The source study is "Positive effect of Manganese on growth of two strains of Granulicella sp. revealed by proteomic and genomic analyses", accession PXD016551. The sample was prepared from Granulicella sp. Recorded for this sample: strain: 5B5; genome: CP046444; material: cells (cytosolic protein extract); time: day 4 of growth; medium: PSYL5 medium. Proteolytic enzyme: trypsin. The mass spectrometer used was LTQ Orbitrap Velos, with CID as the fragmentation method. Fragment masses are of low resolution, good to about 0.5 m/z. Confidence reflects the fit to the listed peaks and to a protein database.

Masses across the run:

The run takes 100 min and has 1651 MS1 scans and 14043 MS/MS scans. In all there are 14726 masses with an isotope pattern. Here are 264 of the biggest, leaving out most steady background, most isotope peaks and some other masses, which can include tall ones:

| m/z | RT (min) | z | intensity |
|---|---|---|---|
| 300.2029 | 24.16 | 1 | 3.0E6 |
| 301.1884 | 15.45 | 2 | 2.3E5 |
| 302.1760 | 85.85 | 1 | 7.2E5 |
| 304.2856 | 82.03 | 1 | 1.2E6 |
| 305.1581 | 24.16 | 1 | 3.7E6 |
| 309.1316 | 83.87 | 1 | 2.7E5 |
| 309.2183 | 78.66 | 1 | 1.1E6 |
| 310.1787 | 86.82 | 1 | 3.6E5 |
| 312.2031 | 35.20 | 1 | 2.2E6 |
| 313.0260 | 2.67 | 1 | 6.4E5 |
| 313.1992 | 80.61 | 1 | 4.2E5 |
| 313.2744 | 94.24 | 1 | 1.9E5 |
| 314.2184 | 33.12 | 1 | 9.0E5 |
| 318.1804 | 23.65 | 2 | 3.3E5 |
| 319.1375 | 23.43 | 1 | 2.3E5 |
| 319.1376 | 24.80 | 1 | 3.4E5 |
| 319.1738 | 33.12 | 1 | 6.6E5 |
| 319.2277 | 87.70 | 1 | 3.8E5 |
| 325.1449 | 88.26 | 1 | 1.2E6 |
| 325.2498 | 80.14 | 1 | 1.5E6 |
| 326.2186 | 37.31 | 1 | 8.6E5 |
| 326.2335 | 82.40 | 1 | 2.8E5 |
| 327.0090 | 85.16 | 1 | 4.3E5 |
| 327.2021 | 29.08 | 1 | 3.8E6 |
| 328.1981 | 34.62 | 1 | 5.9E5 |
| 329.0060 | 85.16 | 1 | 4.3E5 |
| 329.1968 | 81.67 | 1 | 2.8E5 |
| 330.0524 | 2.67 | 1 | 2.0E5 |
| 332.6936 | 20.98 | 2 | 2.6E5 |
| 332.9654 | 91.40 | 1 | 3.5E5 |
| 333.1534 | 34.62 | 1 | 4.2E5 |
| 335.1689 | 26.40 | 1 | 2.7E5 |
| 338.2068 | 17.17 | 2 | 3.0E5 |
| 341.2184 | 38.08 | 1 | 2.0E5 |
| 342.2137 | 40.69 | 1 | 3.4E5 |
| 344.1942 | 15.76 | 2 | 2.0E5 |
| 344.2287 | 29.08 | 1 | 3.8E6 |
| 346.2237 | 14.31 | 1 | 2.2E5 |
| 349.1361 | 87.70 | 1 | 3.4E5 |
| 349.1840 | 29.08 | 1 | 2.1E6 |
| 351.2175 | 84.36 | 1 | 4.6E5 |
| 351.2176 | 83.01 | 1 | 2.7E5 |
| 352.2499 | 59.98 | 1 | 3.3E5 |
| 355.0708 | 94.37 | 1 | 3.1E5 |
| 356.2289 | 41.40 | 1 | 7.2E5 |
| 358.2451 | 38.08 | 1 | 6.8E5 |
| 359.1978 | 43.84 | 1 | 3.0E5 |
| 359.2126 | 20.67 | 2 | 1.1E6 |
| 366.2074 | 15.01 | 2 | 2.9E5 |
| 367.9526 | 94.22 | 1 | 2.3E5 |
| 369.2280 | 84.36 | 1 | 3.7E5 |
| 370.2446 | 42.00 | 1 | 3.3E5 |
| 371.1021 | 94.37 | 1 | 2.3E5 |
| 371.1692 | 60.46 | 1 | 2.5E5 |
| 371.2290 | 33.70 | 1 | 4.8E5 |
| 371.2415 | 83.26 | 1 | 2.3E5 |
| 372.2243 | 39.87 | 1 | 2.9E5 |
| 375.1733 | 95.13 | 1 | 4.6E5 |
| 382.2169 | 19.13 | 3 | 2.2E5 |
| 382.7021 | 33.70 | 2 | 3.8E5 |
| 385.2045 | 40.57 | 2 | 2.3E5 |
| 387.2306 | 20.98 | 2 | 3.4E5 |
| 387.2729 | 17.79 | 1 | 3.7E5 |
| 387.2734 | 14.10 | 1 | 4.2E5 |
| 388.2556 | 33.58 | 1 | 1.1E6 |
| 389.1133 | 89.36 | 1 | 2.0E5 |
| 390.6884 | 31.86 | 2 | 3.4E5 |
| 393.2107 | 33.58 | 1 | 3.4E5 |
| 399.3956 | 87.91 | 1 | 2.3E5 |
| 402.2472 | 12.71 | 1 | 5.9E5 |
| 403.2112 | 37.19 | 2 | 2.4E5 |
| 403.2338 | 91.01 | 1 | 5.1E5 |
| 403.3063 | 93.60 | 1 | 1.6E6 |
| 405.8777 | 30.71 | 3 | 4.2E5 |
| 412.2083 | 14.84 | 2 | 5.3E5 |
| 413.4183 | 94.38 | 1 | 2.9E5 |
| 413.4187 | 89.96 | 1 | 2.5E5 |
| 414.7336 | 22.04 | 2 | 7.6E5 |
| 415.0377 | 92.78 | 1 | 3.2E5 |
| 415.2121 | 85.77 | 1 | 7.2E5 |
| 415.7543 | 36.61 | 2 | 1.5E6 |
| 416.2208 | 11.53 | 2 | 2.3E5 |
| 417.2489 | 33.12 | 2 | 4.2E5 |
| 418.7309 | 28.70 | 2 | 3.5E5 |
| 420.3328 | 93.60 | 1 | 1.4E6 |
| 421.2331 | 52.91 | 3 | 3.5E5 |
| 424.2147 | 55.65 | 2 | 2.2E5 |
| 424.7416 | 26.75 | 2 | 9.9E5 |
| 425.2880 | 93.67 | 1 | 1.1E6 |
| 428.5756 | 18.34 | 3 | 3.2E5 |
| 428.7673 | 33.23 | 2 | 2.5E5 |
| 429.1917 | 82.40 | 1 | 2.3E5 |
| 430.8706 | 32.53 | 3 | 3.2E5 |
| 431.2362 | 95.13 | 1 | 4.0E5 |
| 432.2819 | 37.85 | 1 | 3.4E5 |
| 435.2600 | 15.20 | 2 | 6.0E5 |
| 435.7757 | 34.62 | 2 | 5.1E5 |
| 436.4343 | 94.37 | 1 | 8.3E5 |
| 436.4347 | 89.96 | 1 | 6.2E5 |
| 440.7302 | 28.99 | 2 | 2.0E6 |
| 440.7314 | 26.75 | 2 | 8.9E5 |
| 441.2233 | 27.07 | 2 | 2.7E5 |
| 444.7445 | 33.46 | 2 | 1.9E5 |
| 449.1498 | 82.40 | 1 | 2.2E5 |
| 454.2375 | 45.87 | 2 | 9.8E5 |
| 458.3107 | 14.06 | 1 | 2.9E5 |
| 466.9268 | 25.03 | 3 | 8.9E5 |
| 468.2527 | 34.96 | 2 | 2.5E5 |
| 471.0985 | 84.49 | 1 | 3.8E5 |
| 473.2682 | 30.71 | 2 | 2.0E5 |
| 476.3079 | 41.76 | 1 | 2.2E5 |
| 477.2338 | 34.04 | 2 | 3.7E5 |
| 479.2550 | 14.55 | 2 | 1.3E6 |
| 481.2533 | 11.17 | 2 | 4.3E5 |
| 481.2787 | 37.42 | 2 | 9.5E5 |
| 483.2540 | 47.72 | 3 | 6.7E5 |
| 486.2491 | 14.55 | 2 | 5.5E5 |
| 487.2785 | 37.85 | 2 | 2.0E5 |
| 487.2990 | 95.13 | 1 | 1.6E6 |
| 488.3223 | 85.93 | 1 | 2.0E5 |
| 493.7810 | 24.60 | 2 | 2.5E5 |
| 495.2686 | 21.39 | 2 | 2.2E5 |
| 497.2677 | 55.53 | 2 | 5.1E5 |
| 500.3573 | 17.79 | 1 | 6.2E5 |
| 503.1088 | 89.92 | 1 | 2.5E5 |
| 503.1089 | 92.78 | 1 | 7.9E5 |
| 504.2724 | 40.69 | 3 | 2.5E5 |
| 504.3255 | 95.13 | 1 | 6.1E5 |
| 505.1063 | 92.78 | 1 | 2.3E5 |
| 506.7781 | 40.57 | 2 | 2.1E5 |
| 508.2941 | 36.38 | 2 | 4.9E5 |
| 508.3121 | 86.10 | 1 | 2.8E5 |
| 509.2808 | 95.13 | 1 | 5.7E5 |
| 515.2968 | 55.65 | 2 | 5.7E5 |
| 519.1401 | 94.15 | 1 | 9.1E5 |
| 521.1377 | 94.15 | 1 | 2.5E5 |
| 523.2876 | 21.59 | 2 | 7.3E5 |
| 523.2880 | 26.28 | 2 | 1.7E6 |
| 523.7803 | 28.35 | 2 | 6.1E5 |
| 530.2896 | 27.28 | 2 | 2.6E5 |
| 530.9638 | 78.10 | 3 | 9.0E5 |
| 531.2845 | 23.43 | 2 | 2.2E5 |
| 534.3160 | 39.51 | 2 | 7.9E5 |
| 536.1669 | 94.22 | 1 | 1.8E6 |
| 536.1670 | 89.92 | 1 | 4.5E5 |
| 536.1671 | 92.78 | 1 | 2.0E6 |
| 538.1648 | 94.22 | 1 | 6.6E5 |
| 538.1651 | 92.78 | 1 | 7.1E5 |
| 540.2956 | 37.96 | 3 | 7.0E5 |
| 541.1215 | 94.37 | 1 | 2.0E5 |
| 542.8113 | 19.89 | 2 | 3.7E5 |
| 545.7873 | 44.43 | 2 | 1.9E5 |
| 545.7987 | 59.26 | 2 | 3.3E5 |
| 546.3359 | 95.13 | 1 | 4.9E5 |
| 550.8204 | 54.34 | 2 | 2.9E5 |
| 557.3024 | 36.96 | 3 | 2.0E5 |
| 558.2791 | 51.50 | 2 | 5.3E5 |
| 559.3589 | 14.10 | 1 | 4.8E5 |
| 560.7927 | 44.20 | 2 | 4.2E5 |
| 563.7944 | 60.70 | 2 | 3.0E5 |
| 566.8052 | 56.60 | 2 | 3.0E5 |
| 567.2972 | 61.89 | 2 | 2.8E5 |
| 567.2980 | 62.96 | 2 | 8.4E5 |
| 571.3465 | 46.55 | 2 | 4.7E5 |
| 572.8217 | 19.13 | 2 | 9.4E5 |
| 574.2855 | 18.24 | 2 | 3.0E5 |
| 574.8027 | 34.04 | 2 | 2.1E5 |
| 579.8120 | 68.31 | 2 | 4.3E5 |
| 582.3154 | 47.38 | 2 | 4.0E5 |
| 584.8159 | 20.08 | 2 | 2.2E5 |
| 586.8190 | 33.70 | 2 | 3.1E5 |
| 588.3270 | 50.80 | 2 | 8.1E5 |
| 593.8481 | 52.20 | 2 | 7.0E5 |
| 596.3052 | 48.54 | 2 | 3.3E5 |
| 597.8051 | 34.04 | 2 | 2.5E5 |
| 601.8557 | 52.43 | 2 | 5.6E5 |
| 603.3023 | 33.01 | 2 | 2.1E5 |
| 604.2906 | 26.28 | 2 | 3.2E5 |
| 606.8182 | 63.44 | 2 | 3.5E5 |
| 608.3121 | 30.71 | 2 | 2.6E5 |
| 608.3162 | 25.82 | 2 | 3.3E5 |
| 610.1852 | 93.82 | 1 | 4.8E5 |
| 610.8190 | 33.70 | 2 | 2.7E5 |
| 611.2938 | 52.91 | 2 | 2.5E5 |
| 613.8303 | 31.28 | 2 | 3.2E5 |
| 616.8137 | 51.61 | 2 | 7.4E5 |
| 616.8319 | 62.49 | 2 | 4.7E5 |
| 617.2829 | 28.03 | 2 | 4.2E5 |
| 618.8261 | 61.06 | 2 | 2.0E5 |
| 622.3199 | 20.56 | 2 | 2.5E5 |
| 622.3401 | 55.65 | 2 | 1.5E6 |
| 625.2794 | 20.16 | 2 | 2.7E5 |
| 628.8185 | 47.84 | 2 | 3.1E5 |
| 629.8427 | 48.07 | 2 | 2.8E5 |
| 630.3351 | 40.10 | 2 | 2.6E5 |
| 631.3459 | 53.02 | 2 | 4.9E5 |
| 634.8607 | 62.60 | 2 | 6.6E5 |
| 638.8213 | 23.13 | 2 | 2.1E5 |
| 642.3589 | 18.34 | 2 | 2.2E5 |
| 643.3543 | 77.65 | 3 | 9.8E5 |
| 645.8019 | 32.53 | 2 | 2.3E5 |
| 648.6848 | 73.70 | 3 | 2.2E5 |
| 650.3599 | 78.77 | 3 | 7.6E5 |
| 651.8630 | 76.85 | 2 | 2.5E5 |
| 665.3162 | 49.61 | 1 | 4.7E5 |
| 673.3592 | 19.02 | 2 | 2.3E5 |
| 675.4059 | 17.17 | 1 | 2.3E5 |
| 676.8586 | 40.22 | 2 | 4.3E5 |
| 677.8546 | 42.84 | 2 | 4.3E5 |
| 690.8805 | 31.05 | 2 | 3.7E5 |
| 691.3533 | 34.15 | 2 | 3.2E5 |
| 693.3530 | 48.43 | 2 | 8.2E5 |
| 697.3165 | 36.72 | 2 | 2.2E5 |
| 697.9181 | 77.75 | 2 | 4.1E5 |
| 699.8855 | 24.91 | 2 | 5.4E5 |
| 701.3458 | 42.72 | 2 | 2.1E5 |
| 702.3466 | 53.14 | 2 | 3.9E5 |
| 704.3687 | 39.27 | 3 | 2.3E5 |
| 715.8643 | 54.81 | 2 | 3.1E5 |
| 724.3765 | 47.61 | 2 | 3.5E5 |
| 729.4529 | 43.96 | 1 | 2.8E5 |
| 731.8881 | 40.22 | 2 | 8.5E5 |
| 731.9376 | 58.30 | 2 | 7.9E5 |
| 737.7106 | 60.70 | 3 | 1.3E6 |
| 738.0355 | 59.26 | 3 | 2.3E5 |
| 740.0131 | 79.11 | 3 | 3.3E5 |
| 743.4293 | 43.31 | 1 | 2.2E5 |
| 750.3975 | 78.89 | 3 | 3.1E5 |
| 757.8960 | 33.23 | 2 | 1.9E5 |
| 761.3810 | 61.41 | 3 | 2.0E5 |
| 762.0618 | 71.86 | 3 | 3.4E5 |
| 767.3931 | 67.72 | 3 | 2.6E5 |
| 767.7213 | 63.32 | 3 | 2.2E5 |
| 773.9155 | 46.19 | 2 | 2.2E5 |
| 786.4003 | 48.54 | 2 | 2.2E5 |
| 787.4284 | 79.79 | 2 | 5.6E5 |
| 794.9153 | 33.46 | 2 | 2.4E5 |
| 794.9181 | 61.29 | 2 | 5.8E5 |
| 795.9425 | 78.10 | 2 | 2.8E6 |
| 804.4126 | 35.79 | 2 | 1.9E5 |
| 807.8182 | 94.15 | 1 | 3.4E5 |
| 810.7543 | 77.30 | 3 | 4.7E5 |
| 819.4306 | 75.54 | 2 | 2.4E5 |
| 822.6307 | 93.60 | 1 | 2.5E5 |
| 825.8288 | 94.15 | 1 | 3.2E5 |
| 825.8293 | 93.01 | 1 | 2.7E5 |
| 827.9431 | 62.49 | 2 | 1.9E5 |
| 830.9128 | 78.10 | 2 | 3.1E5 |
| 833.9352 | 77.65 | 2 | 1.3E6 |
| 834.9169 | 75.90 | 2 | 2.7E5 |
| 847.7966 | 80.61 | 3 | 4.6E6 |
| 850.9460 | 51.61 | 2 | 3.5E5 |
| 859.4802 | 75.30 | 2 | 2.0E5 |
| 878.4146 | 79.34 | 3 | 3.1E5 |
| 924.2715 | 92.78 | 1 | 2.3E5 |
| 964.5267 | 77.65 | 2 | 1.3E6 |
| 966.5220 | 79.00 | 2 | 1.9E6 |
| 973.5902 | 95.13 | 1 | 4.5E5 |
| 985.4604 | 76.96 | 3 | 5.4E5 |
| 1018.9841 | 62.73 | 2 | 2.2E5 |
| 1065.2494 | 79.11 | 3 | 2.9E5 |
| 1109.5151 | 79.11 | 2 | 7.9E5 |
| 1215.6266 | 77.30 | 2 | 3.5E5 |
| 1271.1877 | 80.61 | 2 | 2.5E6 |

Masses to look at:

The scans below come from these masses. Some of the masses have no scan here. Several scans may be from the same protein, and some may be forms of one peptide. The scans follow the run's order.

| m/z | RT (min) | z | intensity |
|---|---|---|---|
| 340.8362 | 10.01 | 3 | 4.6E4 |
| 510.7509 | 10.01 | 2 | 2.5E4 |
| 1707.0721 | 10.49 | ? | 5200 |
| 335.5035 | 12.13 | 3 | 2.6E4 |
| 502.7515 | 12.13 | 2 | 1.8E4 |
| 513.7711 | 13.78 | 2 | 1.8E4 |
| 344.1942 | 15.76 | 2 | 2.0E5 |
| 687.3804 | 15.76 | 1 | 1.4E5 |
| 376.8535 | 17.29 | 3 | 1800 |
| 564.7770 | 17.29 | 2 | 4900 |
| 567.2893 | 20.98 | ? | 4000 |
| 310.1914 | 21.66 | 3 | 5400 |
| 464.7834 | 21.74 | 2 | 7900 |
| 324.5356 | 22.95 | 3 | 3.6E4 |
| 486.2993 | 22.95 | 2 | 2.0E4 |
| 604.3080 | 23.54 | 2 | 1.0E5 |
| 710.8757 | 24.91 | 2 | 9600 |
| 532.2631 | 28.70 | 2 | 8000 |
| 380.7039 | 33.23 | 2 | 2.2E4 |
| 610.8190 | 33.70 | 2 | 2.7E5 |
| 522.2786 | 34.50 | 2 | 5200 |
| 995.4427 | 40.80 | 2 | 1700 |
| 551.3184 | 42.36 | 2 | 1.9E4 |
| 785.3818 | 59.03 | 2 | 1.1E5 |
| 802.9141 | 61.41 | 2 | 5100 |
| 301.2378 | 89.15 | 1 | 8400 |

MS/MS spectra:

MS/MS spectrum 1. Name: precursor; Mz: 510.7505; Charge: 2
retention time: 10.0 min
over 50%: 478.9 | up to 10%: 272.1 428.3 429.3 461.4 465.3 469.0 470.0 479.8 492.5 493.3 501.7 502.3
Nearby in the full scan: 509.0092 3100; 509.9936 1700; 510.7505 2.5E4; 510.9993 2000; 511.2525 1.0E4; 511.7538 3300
Assignments: y3 +RPR 428.3, parent-H2O++ 501.7, y3 13C 429.3
Best hit: M(ox)SGTAERPR (90%)
Source protein: Large ribosomal subunit protein uL18 (rplR, A0A7W7ZA08, Granulicella aggregans)

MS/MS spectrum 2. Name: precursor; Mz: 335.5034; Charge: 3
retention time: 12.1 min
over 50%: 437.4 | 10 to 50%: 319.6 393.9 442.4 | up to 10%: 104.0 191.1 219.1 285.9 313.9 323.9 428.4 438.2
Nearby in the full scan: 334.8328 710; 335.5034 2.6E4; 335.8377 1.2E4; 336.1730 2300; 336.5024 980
Assignments: y7++ 393.9, y8++ +S 437.4, b2 +MS 219.1, a2 191.1
Best hit: MSGTAERPR (90%)
Source protein: Large ribosomal subunit protein uL18 (rplR, A0A7W7ZA08, Granulicella aggregans)

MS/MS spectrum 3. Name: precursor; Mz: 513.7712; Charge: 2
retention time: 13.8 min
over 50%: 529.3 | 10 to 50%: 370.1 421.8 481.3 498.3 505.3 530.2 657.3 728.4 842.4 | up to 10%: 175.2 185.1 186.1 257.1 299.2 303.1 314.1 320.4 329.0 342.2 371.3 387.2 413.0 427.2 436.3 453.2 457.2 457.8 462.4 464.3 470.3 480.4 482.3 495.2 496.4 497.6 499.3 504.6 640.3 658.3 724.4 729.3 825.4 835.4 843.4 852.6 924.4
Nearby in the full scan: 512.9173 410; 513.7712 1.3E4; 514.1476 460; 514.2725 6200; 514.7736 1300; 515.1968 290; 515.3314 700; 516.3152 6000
Assignments: y1 +R 175.2, y4 +GHE 498.3, b4 387.2, b5 +K(me) 529.3, y4-H2O 480.4, y4-NH3 481.3, y4-NH3 13C 482.3, y4 13C 499.3, b5 13C 530.2
Best hit: SLEGK(me)GHER (45%); or SLE(me)GKGHER (20%); or SLEGKGHE(me)R (15%)
Source protein: Chromosome partition protein Smc (smc, A0A7W7ZFD5, Granulicella aggregans)

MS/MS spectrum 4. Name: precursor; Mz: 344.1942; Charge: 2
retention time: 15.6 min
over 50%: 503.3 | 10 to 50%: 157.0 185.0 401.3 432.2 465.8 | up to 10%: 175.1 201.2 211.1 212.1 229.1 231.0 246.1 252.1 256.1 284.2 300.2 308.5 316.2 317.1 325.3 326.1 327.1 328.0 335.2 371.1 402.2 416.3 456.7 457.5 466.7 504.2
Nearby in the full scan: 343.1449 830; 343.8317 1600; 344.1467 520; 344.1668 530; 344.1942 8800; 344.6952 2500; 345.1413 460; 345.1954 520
Assignments: y3 +AAR 317.1, y4 +D 432.2, y5 +A 503.3, y6++ +L 308.5, b2 +AL 185.0, b3 +A 256.1, y2-NH3 229.1, a2 or y1-H2O 157.0, parent-H2O++ 335.2, y5 13C 504.2
Best hit: ALADAAR (99%)
Source protein: Large ribosomal subunit protein uL18 (rplR, A0A7W7ZA08, Granulicella aggregans)

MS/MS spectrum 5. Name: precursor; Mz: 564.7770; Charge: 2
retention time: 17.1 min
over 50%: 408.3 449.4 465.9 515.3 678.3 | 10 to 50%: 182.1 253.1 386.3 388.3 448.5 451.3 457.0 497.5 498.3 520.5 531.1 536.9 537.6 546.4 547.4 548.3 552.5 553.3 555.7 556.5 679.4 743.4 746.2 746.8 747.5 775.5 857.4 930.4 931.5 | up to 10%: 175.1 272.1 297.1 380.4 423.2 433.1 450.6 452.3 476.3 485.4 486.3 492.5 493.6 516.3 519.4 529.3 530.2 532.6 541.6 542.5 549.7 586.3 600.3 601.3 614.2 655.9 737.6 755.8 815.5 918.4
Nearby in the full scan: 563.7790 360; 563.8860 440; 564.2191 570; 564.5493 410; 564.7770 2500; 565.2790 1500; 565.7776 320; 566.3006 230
Assignments: y1 +R 175.1, y2 +P 272.1, y3 +N 386.3, y4 +E 515.3, y5 +Y 678.3, y6 +H 815.5, y6++ 408.3, y7 +D 930.4, y7++ 465.9, b4 451.3, b5 +Y 614.2, b6 +E 743.4, b7 +N 857.4, y4-NH3 498.3, a4 423.2, a5 586.3, parent-H2O++ 555.7, y4 13C 516.3, y5 13C 679.4, y7 13C 931.5
Best hit: VVDHYENPR (99%)
Source protein: Iron-sulfur cluster assembly scaffold protein IscU (GRAN_4545, A0A4Q0SXV5, Granulicella sibirica)

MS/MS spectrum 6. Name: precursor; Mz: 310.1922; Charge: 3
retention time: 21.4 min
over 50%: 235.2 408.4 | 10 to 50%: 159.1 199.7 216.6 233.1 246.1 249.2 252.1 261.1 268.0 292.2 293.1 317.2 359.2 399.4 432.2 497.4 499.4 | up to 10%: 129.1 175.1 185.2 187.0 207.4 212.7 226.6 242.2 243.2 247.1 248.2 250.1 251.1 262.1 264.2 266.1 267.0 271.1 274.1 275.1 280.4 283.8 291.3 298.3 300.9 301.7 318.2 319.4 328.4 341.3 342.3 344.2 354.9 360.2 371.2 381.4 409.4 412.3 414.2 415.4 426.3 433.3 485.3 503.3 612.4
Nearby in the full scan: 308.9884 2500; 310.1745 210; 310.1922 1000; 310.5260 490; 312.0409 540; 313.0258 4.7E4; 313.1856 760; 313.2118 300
Against scan 4, this peptide measures about 241.18 Da heavier. Recurring here: scan 4's y3, y4 and y5. Shifted by that mass: that scan's b2 to 426.3 (b4 here), b3 to 497.4 (b5 here).
Assignments: y1 +R 175.1, y2 +A 246.1, y3 +A 317.2, y3++ 159.1, y4 +D 432.2, y4++ 216.6, y5 +A 503.3, y5++ 252.1, y7++ +AL 344.2, b2 +VK(me) 242.2, b4 +AL 426.3, b5 +A 497.4, b5++ 249.2, b6 +D 612.4, b7++ +A 342.3, y4 13C 433.3
Best hit: VK(me)ALADAAR (80%)
Source protein: Large ribosomal subunit protein uL18 (rplR, A0A7W7ZA08, Granulicella aggregans), if the peptide is right

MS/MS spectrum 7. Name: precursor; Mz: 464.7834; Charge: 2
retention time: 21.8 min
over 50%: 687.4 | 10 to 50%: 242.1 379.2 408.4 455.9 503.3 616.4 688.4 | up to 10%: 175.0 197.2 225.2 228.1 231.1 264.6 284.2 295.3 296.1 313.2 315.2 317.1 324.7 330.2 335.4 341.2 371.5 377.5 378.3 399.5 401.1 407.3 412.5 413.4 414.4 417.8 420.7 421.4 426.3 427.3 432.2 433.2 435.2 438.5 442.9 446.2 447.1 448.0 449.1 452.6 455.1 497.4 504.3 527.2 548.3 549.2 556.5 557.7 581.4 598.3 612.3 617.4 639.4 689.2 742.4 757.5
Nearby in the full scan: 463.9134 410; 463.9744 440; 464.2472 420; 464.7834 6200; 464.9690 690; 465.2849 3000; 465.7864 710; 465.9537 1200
Against scan 4, this peptide measures about 241.18 Da heavier. The peaks in common include that scan's y3, y4 and y5. Moved by the same mass: that scan's b2 to 426.3 (b4 here), b3 to 497.4 (b5 here).
Assignments: y3 +AAR 317.1, y4 +D 432.2, y5 +A 503.3, y6 +L 616.4, y7 +A 687.4, b2 +VK(me) 242.1, b3 +A 313.2, b4 +L 426.3, b5 +A 497.4, b6 +D 612.3, b4-H2O 408.4, parent-H2O++ 455.9, b4 13C 427.3, y4 13C 433.2, y5 13C 504.3, y6 13C 617.4, y7 13C 688.4
Best hit: VK(me)ALADAAR (75%)
Source protein: Large ribosomal subunit protein uL18 (rplR, A0A7W7ZA08, Granulicella aggregans), if the peptide is right

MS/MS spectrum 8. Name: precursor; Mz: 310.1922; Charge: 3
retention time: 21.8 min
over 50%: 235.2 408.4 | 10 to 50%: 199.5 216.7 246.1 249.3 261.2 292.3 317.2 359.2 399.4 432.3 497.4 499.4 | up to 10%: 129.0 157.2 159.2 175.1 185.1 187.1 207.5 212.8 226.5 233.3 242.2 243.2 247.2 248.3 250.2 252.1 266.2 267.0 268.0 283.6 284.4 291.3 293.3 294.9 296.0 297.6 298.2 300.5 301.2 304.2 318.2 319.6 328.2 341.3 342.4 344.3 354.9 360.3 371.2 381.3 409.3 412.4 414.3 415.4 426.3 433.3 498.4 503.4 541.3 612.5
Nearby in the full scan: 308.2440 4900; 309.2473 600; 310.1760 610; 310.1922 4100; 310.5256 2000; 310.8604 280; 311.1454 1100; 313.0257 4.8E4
Relative to scan 4, the neutral mass is about 241.18 Da heavier. Recurring here: scan 4's y3 and y4. Moved by the same mass: that scan's b2 to 426.3 (b4 here), b3 to 497.4 (b5 here).
Assignments: y1 +R 175.1, y2 +A 246.1, y3 +A 317.2, y4 +D 432.3, y4++ 216.7, y5++ +A 252.1, b2 +VK(me) 242.2, b4 +AL 426.3, b5 +A 497.4, b5++ 249.3, b6 +D 612.5, b7++ +A 342.4, y4 13C 433.3, b5 13C 498.4
Best hit: VK(me)ALADAAR (80%)
Source protein: Large ribosomal subunit protein uL18 (rplR, A0A7W7ZA08, Granulicella aggregans), if the peptide is right

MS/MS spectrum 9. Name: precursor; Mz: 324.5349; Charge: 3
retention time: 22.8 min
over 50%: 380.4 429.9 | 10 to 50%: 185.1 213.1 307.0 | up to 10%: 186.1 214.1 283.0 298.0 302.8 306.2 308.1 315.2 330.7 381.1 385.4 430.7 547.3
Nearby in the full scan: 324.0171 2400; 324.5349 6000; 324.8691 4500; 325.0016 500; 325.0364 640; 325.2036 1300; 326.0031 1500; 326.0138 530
Assignments: y4 547.3, y6++ +VI 380.4, y7++ +V 429.9, a2 185.1, b2 or b4++ 213.1
Best hit: IVVIEKDR (98%)
Source protein: Small ribosomal subunit protein bS16 (rpsP, A0A7W7ZE92, Granulicella aggregans)

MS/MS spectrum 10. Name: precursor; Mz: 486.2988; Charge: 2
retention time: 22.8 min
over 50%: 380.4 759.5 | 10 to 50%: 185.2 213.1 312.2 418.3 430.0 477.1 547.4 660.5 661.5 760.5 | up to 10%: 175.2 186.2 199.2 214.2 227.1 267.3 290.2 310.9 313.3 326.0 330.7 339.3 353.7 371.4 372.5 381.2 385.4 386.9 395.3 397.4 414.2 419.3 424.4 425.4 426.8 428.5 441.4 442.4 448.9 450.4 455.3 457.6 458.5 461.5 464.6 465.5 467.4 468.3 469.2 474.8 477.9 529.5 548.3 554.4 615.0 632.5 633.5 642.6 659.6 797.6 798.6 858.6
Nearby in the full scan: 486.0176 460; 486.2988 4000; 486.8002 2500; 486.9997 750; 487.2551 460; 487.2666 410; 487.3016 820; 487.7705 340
The same neutral mass as scan 9, in a different charge state and at about the same time. Recurring here: that scan's y4, y6++ and y7++.
Assignments: y1 +R 175.2, y2 +D 290.2, y3 +K 418.3, y4 +E 547.4, y5 +I 660.5, y5++ 330.7, y6 +V 759.5, y6++ 380.4, y7++ +V 430.0, b2 +IV 213.1, b3 +V 312.2, b5 +IE 554.4, b7 +KD 797.6, a2 185.2, a4 397.4, parent-H2O++ 477.1, y3 13C 419.3, y4 13C 548.3, y5 13C 661.5, y6 13C 760.5, b7 13C 798.6
Best hit: IVVIEKDR (99%)
Source protein: Small ribosomal subunit protein bS16 (rpsP, A0A7W7ZE92, Granulicella aggregans)

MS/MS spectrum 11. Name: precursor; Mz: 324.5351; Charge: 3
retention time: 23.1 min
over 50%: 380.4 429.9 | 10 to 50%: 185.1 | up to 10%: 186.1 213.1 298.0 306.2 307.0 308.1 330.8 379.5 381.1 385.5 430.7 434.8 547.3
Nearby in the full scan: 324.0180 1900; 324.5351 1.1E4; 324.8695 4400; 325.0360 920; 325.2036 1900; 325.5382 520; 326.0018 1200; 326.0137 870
The same neutral mass as scan 10, in a different charge state and at about the same time. Shared peaks include that scan's y4, y6++ and y7++.
Assignments: y4 547.3, y6++ +VI 380.4, y7++ +V 429.9, a2 185.1, b2 or b4++ 213.1
Best hit: IVVIEKDR (99%)
Source protein: Small ribosomal subunit protein bS16 (rpsP, A0A7W7ZE92, Granulicella aggregans)

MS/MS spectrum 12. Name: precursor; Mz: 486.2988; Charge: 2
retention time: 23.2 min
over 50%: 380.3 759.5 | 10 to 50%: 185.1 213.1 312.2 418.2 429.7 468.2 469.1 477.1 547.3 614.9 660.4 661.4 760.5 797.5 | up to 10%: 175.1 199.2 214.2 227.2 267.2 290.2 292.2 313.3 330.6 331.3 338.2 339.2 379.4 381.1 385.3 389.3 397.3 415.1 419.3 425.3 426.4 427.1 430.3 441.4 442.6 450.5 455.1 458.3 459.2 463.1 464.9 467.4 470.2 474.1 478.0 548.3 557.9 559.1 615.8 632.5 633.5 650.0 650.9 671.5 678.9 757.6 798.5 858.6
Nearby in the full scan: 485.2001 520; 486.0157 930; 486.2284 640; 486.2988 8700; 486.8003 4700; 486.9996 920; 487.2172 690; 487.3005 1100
Same precursor as scan 10 and at about the same time. Shared peaks include that scan's y1, y2, y3, y4, y5, y6, y6++ and y7++.
Assignments: y1 +R 175.1, y2 +D 290.2, y3 +K 418.2, y4 +E 547.3, y5 +I 660.4, y6 +V 759.5, y6++ 380.3, y7 +V 858.6, y7++ 429.7, b2 +IV 213.1, b3 +V 312.2, b4 +I 425.3, b7 +EKD 797.5, a2 185.1, a4 397.3, parent-H2O++ 477.1, y3 13C 419.3, b4 13C 426.4, y4 13C 548.3, y5 13C 661.4, y6 13C 760.5, b7 13C 798.5
Best hit: IVVIEKDR (99%)
Source protein: Small ribosomal subunit protein bS16 (rpsP, A0A7W7ZE92, Granulicella aggregans)

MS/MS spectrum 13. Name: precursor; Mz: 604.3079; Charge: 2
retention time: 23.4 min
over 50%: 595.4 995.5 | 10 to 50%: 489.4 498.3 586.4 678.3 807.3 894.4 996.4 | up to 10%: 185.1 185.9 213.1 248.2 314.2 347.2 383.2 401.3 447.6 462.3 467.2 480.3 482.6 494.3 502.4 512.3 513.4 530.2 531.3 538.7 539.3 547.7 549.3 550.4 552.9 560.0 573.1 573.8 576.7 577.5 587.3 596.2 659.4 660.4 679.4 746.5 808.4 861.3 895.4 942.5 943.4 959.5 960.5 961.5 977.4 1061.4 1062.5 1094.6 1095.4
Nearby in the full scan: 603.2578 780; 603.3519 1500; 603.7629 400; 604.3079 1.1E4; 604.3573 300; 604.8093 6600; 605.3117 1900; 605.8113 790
Assignments: -
Best hit: none found

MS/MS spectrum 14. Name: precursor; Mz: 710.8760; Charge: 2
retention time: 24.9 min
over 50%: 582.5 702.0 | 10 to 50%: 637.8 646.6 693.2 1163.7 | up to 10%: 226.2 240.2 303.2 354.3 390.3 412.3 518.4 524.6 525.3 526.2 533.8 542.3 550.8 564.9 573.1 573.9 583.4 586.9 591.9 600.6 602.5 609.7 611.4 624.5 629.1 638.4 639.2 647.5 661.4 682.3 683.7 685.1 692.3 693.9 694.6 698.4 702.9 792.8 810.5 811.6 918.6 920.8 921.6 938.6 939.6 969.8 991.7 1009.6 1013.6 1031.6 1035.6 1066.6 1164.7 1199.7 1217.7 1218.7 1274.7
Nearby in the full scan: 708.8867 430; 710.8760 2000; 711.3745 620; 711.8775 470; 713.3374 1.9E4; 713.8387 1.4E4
Assignments: -
Best hit: none found

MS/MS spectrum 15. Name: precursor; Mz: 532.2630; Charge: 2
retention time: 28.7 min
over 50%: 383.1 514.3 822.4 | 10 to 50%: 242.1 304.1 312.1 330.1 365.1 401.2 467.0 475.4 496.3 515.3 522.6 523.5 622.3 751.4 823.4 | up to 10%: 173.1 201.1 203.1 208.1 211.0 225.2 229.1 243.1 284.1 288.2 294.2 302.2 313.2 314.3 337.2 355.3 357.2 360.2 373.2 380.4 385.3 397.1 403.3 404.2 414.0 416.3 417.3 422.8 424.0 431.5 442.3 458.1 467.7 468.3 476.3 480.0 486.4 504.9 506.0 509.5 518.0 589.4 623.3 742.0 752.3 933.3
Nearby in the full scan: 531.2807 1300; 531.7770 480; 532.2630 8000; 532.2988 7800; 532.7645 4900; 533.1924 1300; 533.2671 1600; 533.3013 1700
Assignments: y3 +NAR 360.2, y5 +FD 622.3, y5++ 312.1, y6 +E 751.4, y7 +A 822.4, b2 +LQ 242.1, b3 +A 313.2, b4 +E 442.3, b5 +F 589.4, y8-NH3 933.3, y8-H2O++ 467.0, b2-NH3 225.2, parent-H2O++ 523.5, y5 13C 623.3, y6 13C 752.3, y7 13C 823.4
Best hit: LQAEFDNAR (99%)
Source protein: Protein GrpE (grpE, A0A7W7ZFM3, Granulicella aggregans)

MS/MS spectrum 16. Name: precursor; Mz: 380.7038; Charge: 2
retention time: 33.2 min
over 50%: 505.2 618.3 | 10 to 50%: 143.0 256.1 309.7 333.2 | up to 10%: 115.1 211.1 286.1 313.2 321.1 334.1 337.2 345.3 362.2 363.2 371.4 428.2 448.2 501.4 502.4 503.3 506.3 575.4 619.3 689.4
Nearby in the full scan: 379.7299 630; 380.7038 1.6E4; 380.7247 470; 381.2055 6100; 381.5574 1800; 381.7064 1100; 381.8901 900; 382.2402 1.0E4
Assignments: y2 +WK 333.2, y3 +D 448.2, y4 +G 505.2, y5 +I 618.3, y5++ 309.7, y6 +A 689.4, y6++ 345.3, b2 +AA 143.0, b3 +I 256.1, b4 +G 313.2, b5 +D 428.2, a2 115.1, y4 13C 506.3, y5 13C 619.3
Best hit: AAIGDWK (99%)
Source protein: Iron-sulfur cluster assembly scaffold protein IscU (GRAN_4545, A0A4Q0SXV5, Granulicella sibirica)

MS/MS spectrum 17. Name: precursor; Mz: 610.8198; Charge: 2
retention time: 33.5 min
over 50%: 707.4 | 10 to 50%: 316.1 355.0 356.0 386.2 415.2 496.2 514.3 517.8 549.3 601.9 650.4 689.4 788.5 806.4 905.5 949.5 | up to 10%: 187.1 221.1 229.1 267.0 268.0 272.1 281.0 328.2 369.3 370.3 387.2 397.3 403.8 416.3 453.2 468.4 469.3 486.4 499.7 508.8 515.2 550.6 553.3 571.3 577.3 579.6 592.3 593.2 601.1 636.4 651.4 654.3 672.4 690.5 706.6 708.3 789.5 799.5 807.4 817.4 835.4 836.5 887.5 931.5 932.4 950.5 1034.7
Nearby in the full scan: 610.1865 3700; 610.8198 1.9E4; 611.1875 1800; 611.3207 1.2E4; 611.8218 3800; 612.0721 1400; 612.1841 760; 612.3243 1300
Assignments: y2 +PR 272.1, y3 +N 386.2, y4 +Y 549.3, y5 +T 650.4, y6 +G 707.4, y7 +V 806.4, y8 +V 905.5, y9 +E 1034.7, y9++ 517.8, b2 +SV 187.1, b3 +E 316.1, b4 +V 415.2, b5 +V 514.3, b6 +G 571.3, b7 +T 672.4, b8 +Y 835.4, b9 +N 949.5, y6-H2O 689.4, y7-H2O 788.5, y8-H2O 887.5, y9-H2O++ 508.8, b4-H2O 397.3, b5-H2O 496.2, b6-H2O 553.3, b7-H2O 654.3, b8-H2O 817.4, b9-H2O 931.5, a5 486.4, parent-H2O++ 601.9, b4 13C 416.3, b5 13C 515.2, y5 13C 651.4, y6-H2O 13C 690.5, y6 13C 708.3, y7-H2O 13C 789.5, b8 13C 836.5, b9 13C 950.5
Best hit: SVEVVGTYNPR (99%)
Source protein: Small ribosomal subunit protein bS16 (rpsP, A0A7W7ZE92, Granulicella aggregans)

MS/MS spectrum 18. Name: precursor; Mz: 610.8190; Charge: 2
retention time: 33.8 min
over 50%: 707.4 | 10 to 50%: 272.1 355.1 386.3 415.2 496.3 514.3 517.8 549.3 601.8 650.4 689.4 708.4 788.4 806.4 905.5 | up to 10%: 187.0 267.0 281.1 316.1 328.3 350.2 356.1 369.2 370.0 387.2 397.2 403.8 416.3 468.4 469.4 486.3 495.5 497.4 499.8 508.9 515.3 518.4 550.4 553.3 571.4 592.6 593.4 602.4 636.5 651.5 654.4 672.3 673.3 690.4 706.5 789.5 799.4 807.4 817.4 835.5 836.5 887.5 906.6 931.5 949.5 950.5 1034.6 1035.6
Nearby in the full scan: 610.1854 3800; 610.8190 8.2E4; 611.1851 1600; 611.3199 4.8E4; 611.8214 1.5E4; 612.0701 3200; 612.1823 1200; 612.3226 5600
The same precursor as scan 17 and at about the same time. The peaks in common include that scan's y3, y4, y5, y6, y7, y8, y9 and y9++.
Assignments: y2 +PR 272.1, y3 +N 386.3, y4 +Y 549.3, y5 +T 650.4, y6 +G 707.4, y7 +V 806.4, y8 +V 905.5, y9 +E 1034.6, y9++ 517.8, b3 +SVE 316.1, b4 +V 415.2, b5 +V 514.3, b6 +G 571.4, b7 +T 672.3, b8 +Y 835.5, b9 +N 949.5, y6-H2O 689.4, y7-H2O 788.4, y8-H2O 887.5, y9-H2O++ 508.9, b4-H2O 397.2, b5-H2O 496.3, b6-H2O 553.3, b7-H2O 654.4, b8-H2O 817.4, b9-H2O 931.5, a5 486.3, parent-H2O++ 601.8, b4 13C 416.3, b5-H2O 13C 497.4, b5 13C 515.3, y4 13C 550.4, y5 13C 651.5, b7 13C 673.3, y6 13C 708.4, y7-H2O 13C 789.5, b8 13C 836.5, y8 13C 906.6, b9 13C 950.5, y9 13C 1035.6
Best hit: SVEVVGTYNPR (99%)
Source protein: Small ribosomal subunit protein bS16 (rpsP, A0A7W7ZE92, Granulicella aggregans)

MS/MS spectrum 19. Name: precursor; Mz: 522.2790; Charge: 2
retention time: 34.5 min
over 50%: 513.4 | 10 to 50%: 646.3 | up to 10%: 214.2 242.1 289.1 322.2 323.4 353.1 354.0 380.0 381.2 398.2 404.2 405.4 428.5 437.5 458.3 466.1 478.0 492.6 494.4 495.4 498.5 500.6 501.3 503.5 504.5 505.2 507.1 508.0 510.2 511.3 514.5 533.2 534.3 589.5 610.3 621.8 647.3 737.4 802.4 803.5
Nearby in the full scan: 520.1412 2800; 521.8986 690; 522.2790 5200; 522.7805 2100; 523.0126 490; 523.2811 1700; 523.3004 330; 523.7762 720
Assignments: y4 404.2, y5 +E 533.2, y6 +I 646.3, y8 +GV 802.4, b4-NH3 381.2, b5-NH3 494.4, parent-H2O++ 513.4, y4 13C 405.4, b5-NH3 13C 495.4, y5 13C 534.3, y6 13C 647.3, y8 13C 803.5
Best hit: QIGVIEDGGR (99%)
Source protein: Aspartyl/glutamyl-tRNA(Asn/Gln) amidotransferase subunit B (gatB, A0A7W7ZEX1, Granulicella aggregans)

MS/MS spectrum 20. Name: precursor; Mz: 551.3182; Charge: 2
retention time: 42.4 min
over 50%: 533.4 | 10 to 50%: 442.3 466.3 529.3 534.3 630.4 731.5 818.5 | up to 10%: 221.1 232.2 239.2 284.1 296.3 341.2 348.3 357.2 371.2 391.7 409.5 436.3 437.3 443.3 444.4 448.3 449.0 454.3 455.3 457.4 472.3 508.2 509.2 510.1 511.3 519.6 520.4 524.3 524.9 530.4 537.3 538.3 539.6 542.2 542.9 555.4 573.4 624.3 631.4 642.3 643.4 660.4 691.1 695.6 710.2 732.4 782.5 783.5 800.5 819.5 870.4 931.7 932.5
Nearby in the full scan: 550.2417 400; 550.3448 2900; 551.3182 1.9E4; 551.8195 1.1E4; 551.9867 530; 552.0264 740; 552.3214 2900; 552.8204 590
Assignments: y4 442.3, y5 +S 529.3, y6 +T 630.4, y7 +T 731.5, y8 +S 818.5, y9 +I 931.7, y9++ 466.3, b3 +GLI 284.1, b4 +S 371.2, b5 +T 472.3, b6 +T 573.4, b7 +S 660.4, y5-H2O 511.3, b5-H2O 454.3, b7-H2O 642.3, parent-H2O++ 542.2, y4 13C 443.3, b5-H2O 13C 455.3, y5 13C 530.4, y6 13C 631.4, b7-H2O 13C 643.4, y7 13C 732.4, y8 13C 819.5, y9 13C 932.5
Best hit: GLISTTSPIGR (99%)
Source protein: Transcription elongation factor GreA (greA, A0A4Q0T4H0, Granulicella sibirica)

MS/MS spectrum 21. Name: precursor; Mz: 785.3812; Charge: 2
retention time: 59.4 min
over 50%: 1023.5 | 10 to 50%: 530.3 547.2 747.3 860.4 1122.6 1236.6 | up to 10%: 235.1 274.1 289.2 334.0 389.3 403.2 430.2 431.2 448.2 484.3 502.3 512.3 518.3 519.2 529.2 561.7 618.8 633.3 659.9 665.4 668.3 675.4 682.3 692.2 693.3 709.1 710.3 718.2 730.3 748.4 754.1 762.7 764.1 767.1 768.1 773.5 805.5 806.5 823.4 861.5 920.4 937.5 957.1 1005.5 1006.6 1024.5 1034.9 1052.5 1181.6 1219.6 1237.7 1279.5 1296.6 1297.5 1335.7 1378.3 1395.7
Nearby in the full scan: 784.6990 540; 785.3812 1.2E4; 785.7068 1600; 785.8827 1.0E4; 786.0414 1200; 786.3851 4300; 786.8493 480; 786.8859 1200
Assignments: y2 +VR 274.1, y3 +D 389.3, y9 1122.6, y10 +N 1236.6, y11 +V 1335.7, y11++ 668.3, b4 448.2, b10 1181.6, b11 +D 1296.6, b12 +V 1395.7, y10-NH3 1219.6, b4-H2O 430.2, b11-NH3 1279.5, y10 13C 1237.7, b11 13C 1297.5
Best hit: SFVNIYLNDDDVR (85%)
Source protein: Molybdenum cofactor biosynthesis protein MoaD (GRAN_0905, A0A4Q0T1S0, Granulicella sibirica)

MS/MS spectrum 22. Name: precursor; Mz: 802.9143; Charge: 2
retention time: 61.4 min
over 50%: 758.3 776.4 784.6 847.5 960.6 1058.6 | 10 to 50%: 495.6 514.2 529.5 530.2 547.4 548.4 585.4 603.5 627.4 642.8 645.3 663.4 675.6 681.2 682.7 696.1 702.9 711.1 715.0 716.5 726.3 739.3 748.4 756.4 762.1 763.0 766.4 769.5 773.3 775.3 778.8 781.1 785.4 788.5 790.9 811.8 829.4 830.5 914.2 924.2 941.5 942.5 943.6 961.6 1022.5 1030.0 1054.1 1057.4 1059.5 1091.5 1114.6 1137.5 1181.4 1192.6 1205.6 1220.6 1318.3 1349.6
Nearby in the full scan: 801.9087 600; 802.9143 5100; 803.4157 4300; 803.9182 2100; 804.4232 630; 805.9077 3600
Assignments: y5 548.4, y6 +D 663.4, y7 +I 776.4, y8 +A 847.5, y9 +I 960.6, y10 +M 1091.5, y11 +T 1192.6, b5 514.2, b6 +M 645.3, b7 +I 758.3, b8 +A 829.4, b9 +I 942.5, b10 +D 1057.4, b11 +G 1114.6, b6-H2O 627.4, b8 13C 830.5, b9 13C 943.6, y9 13C 961.6
Best hit: LIDATMIAIDGTENK (99%)
Source protein: Enolase (eno, A0A7W7ZDN5, Granulicella aggregans)

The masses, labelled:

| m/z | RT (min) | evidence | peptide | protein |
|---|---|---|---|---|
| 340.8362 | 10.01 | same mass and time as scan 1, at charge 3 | M(ox)SGTAERPR | rplR |
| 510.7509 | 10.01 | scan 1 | M(ox)SGTAERPR | rplR |
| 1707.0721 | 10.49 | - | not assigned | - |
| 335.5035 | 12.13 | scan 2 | MSGTAERPR | rplR |
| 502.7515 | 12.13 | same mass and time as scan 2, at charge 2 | MSGTAERPR | rplR |
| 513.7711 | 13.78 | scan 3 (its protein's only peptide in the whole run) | SLEGK(me)GHER (site uncertain) | smc (rests on one peptide) |
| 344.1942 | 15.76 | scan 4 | ALADAAR | rplR |
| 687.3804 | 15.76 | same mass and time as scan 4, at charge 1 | ALADAAR | rplR |
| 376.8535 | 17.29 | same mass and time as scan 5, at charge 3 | VVDHYENPR | Iron-sulfur cluster assembly scaffold protein IscU (A0A4Q0SXV5) |
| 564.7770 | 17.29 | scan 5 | VVDHYENPR | Iron-sulfur cluster assembly scaffold protein IscU (A0A4Q0SXV5) |
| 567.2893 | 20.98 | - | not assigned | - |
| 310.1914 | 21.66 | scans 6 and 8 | VK(me)ALADAAR (uncertain) | rplR, if the peptide is right |
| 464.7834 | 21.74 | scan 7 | VK(me)ALADAAR (uncertain) | rplR, if the peptide is right |
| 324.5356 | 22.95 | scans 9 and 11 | IVVIEKDR | rpsP |
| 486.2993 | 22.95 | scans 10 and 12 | IVVIEKDR | rpsP |
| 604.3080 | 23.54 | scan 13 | not assigned | - |
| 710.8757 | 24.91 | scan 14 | not assigned | - |
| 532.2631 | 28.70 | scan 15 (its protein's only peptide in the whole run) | LQAEFDNAR | grpE (rests on one peptide) |
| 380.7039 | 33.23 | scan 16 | AAIGDWK | Iron-sulfur cluster assembly scaffold protein IscU (A0A4Q0SXV5) |
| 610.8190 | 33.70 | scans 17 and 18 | SVEVVGTYNPR | rpsP |
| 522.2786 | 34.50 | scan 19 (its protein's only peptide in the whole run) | QIGVIEDGGR | gatB (rests on one peptide) |
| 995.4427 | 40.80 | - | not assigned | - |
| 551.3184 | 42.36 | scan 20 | GLISTTSPIGR | greA |
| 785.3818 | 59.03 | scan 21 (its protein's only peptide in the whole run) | SFVNIYLNDDDVR | Molybdenum cofactor biosynthesis protein MoaD (A0A4Q0T1S0) (rests on one peptide) |
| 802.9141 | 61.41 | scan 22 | LIDATMIAIDGTENK | eno |
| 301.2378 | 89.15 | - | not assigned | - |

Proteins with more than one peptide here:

- Scans 1, 2 and 4: 2 peptides of Large ribosomal subunit protein uL18 (rplR, A0A7W7ZA08, Granulicella aggregans). These scans cover residues 22-30 and 109-115 of its 121 residues. Scans 6, 7 and 8 may belong here too.
- Scans 5 and 16: 2 peptides of Iron-sulfur cluster assembly scaffold protein IscU (GRAN_4545, A0A4Q0SXV5, Granulicella sibirica). These scans cover residues 7-15 and 117-123 of its 141 residues.
- Scans 9, 10, 11, 12, 17 and 18: 2 peptides of Small ribosomal subunit protein bS16 (rpsP, A0A7W7ZE92, Granulicella aggregans). These scans cover residues 17-24 and 30-40 of its 84 residues.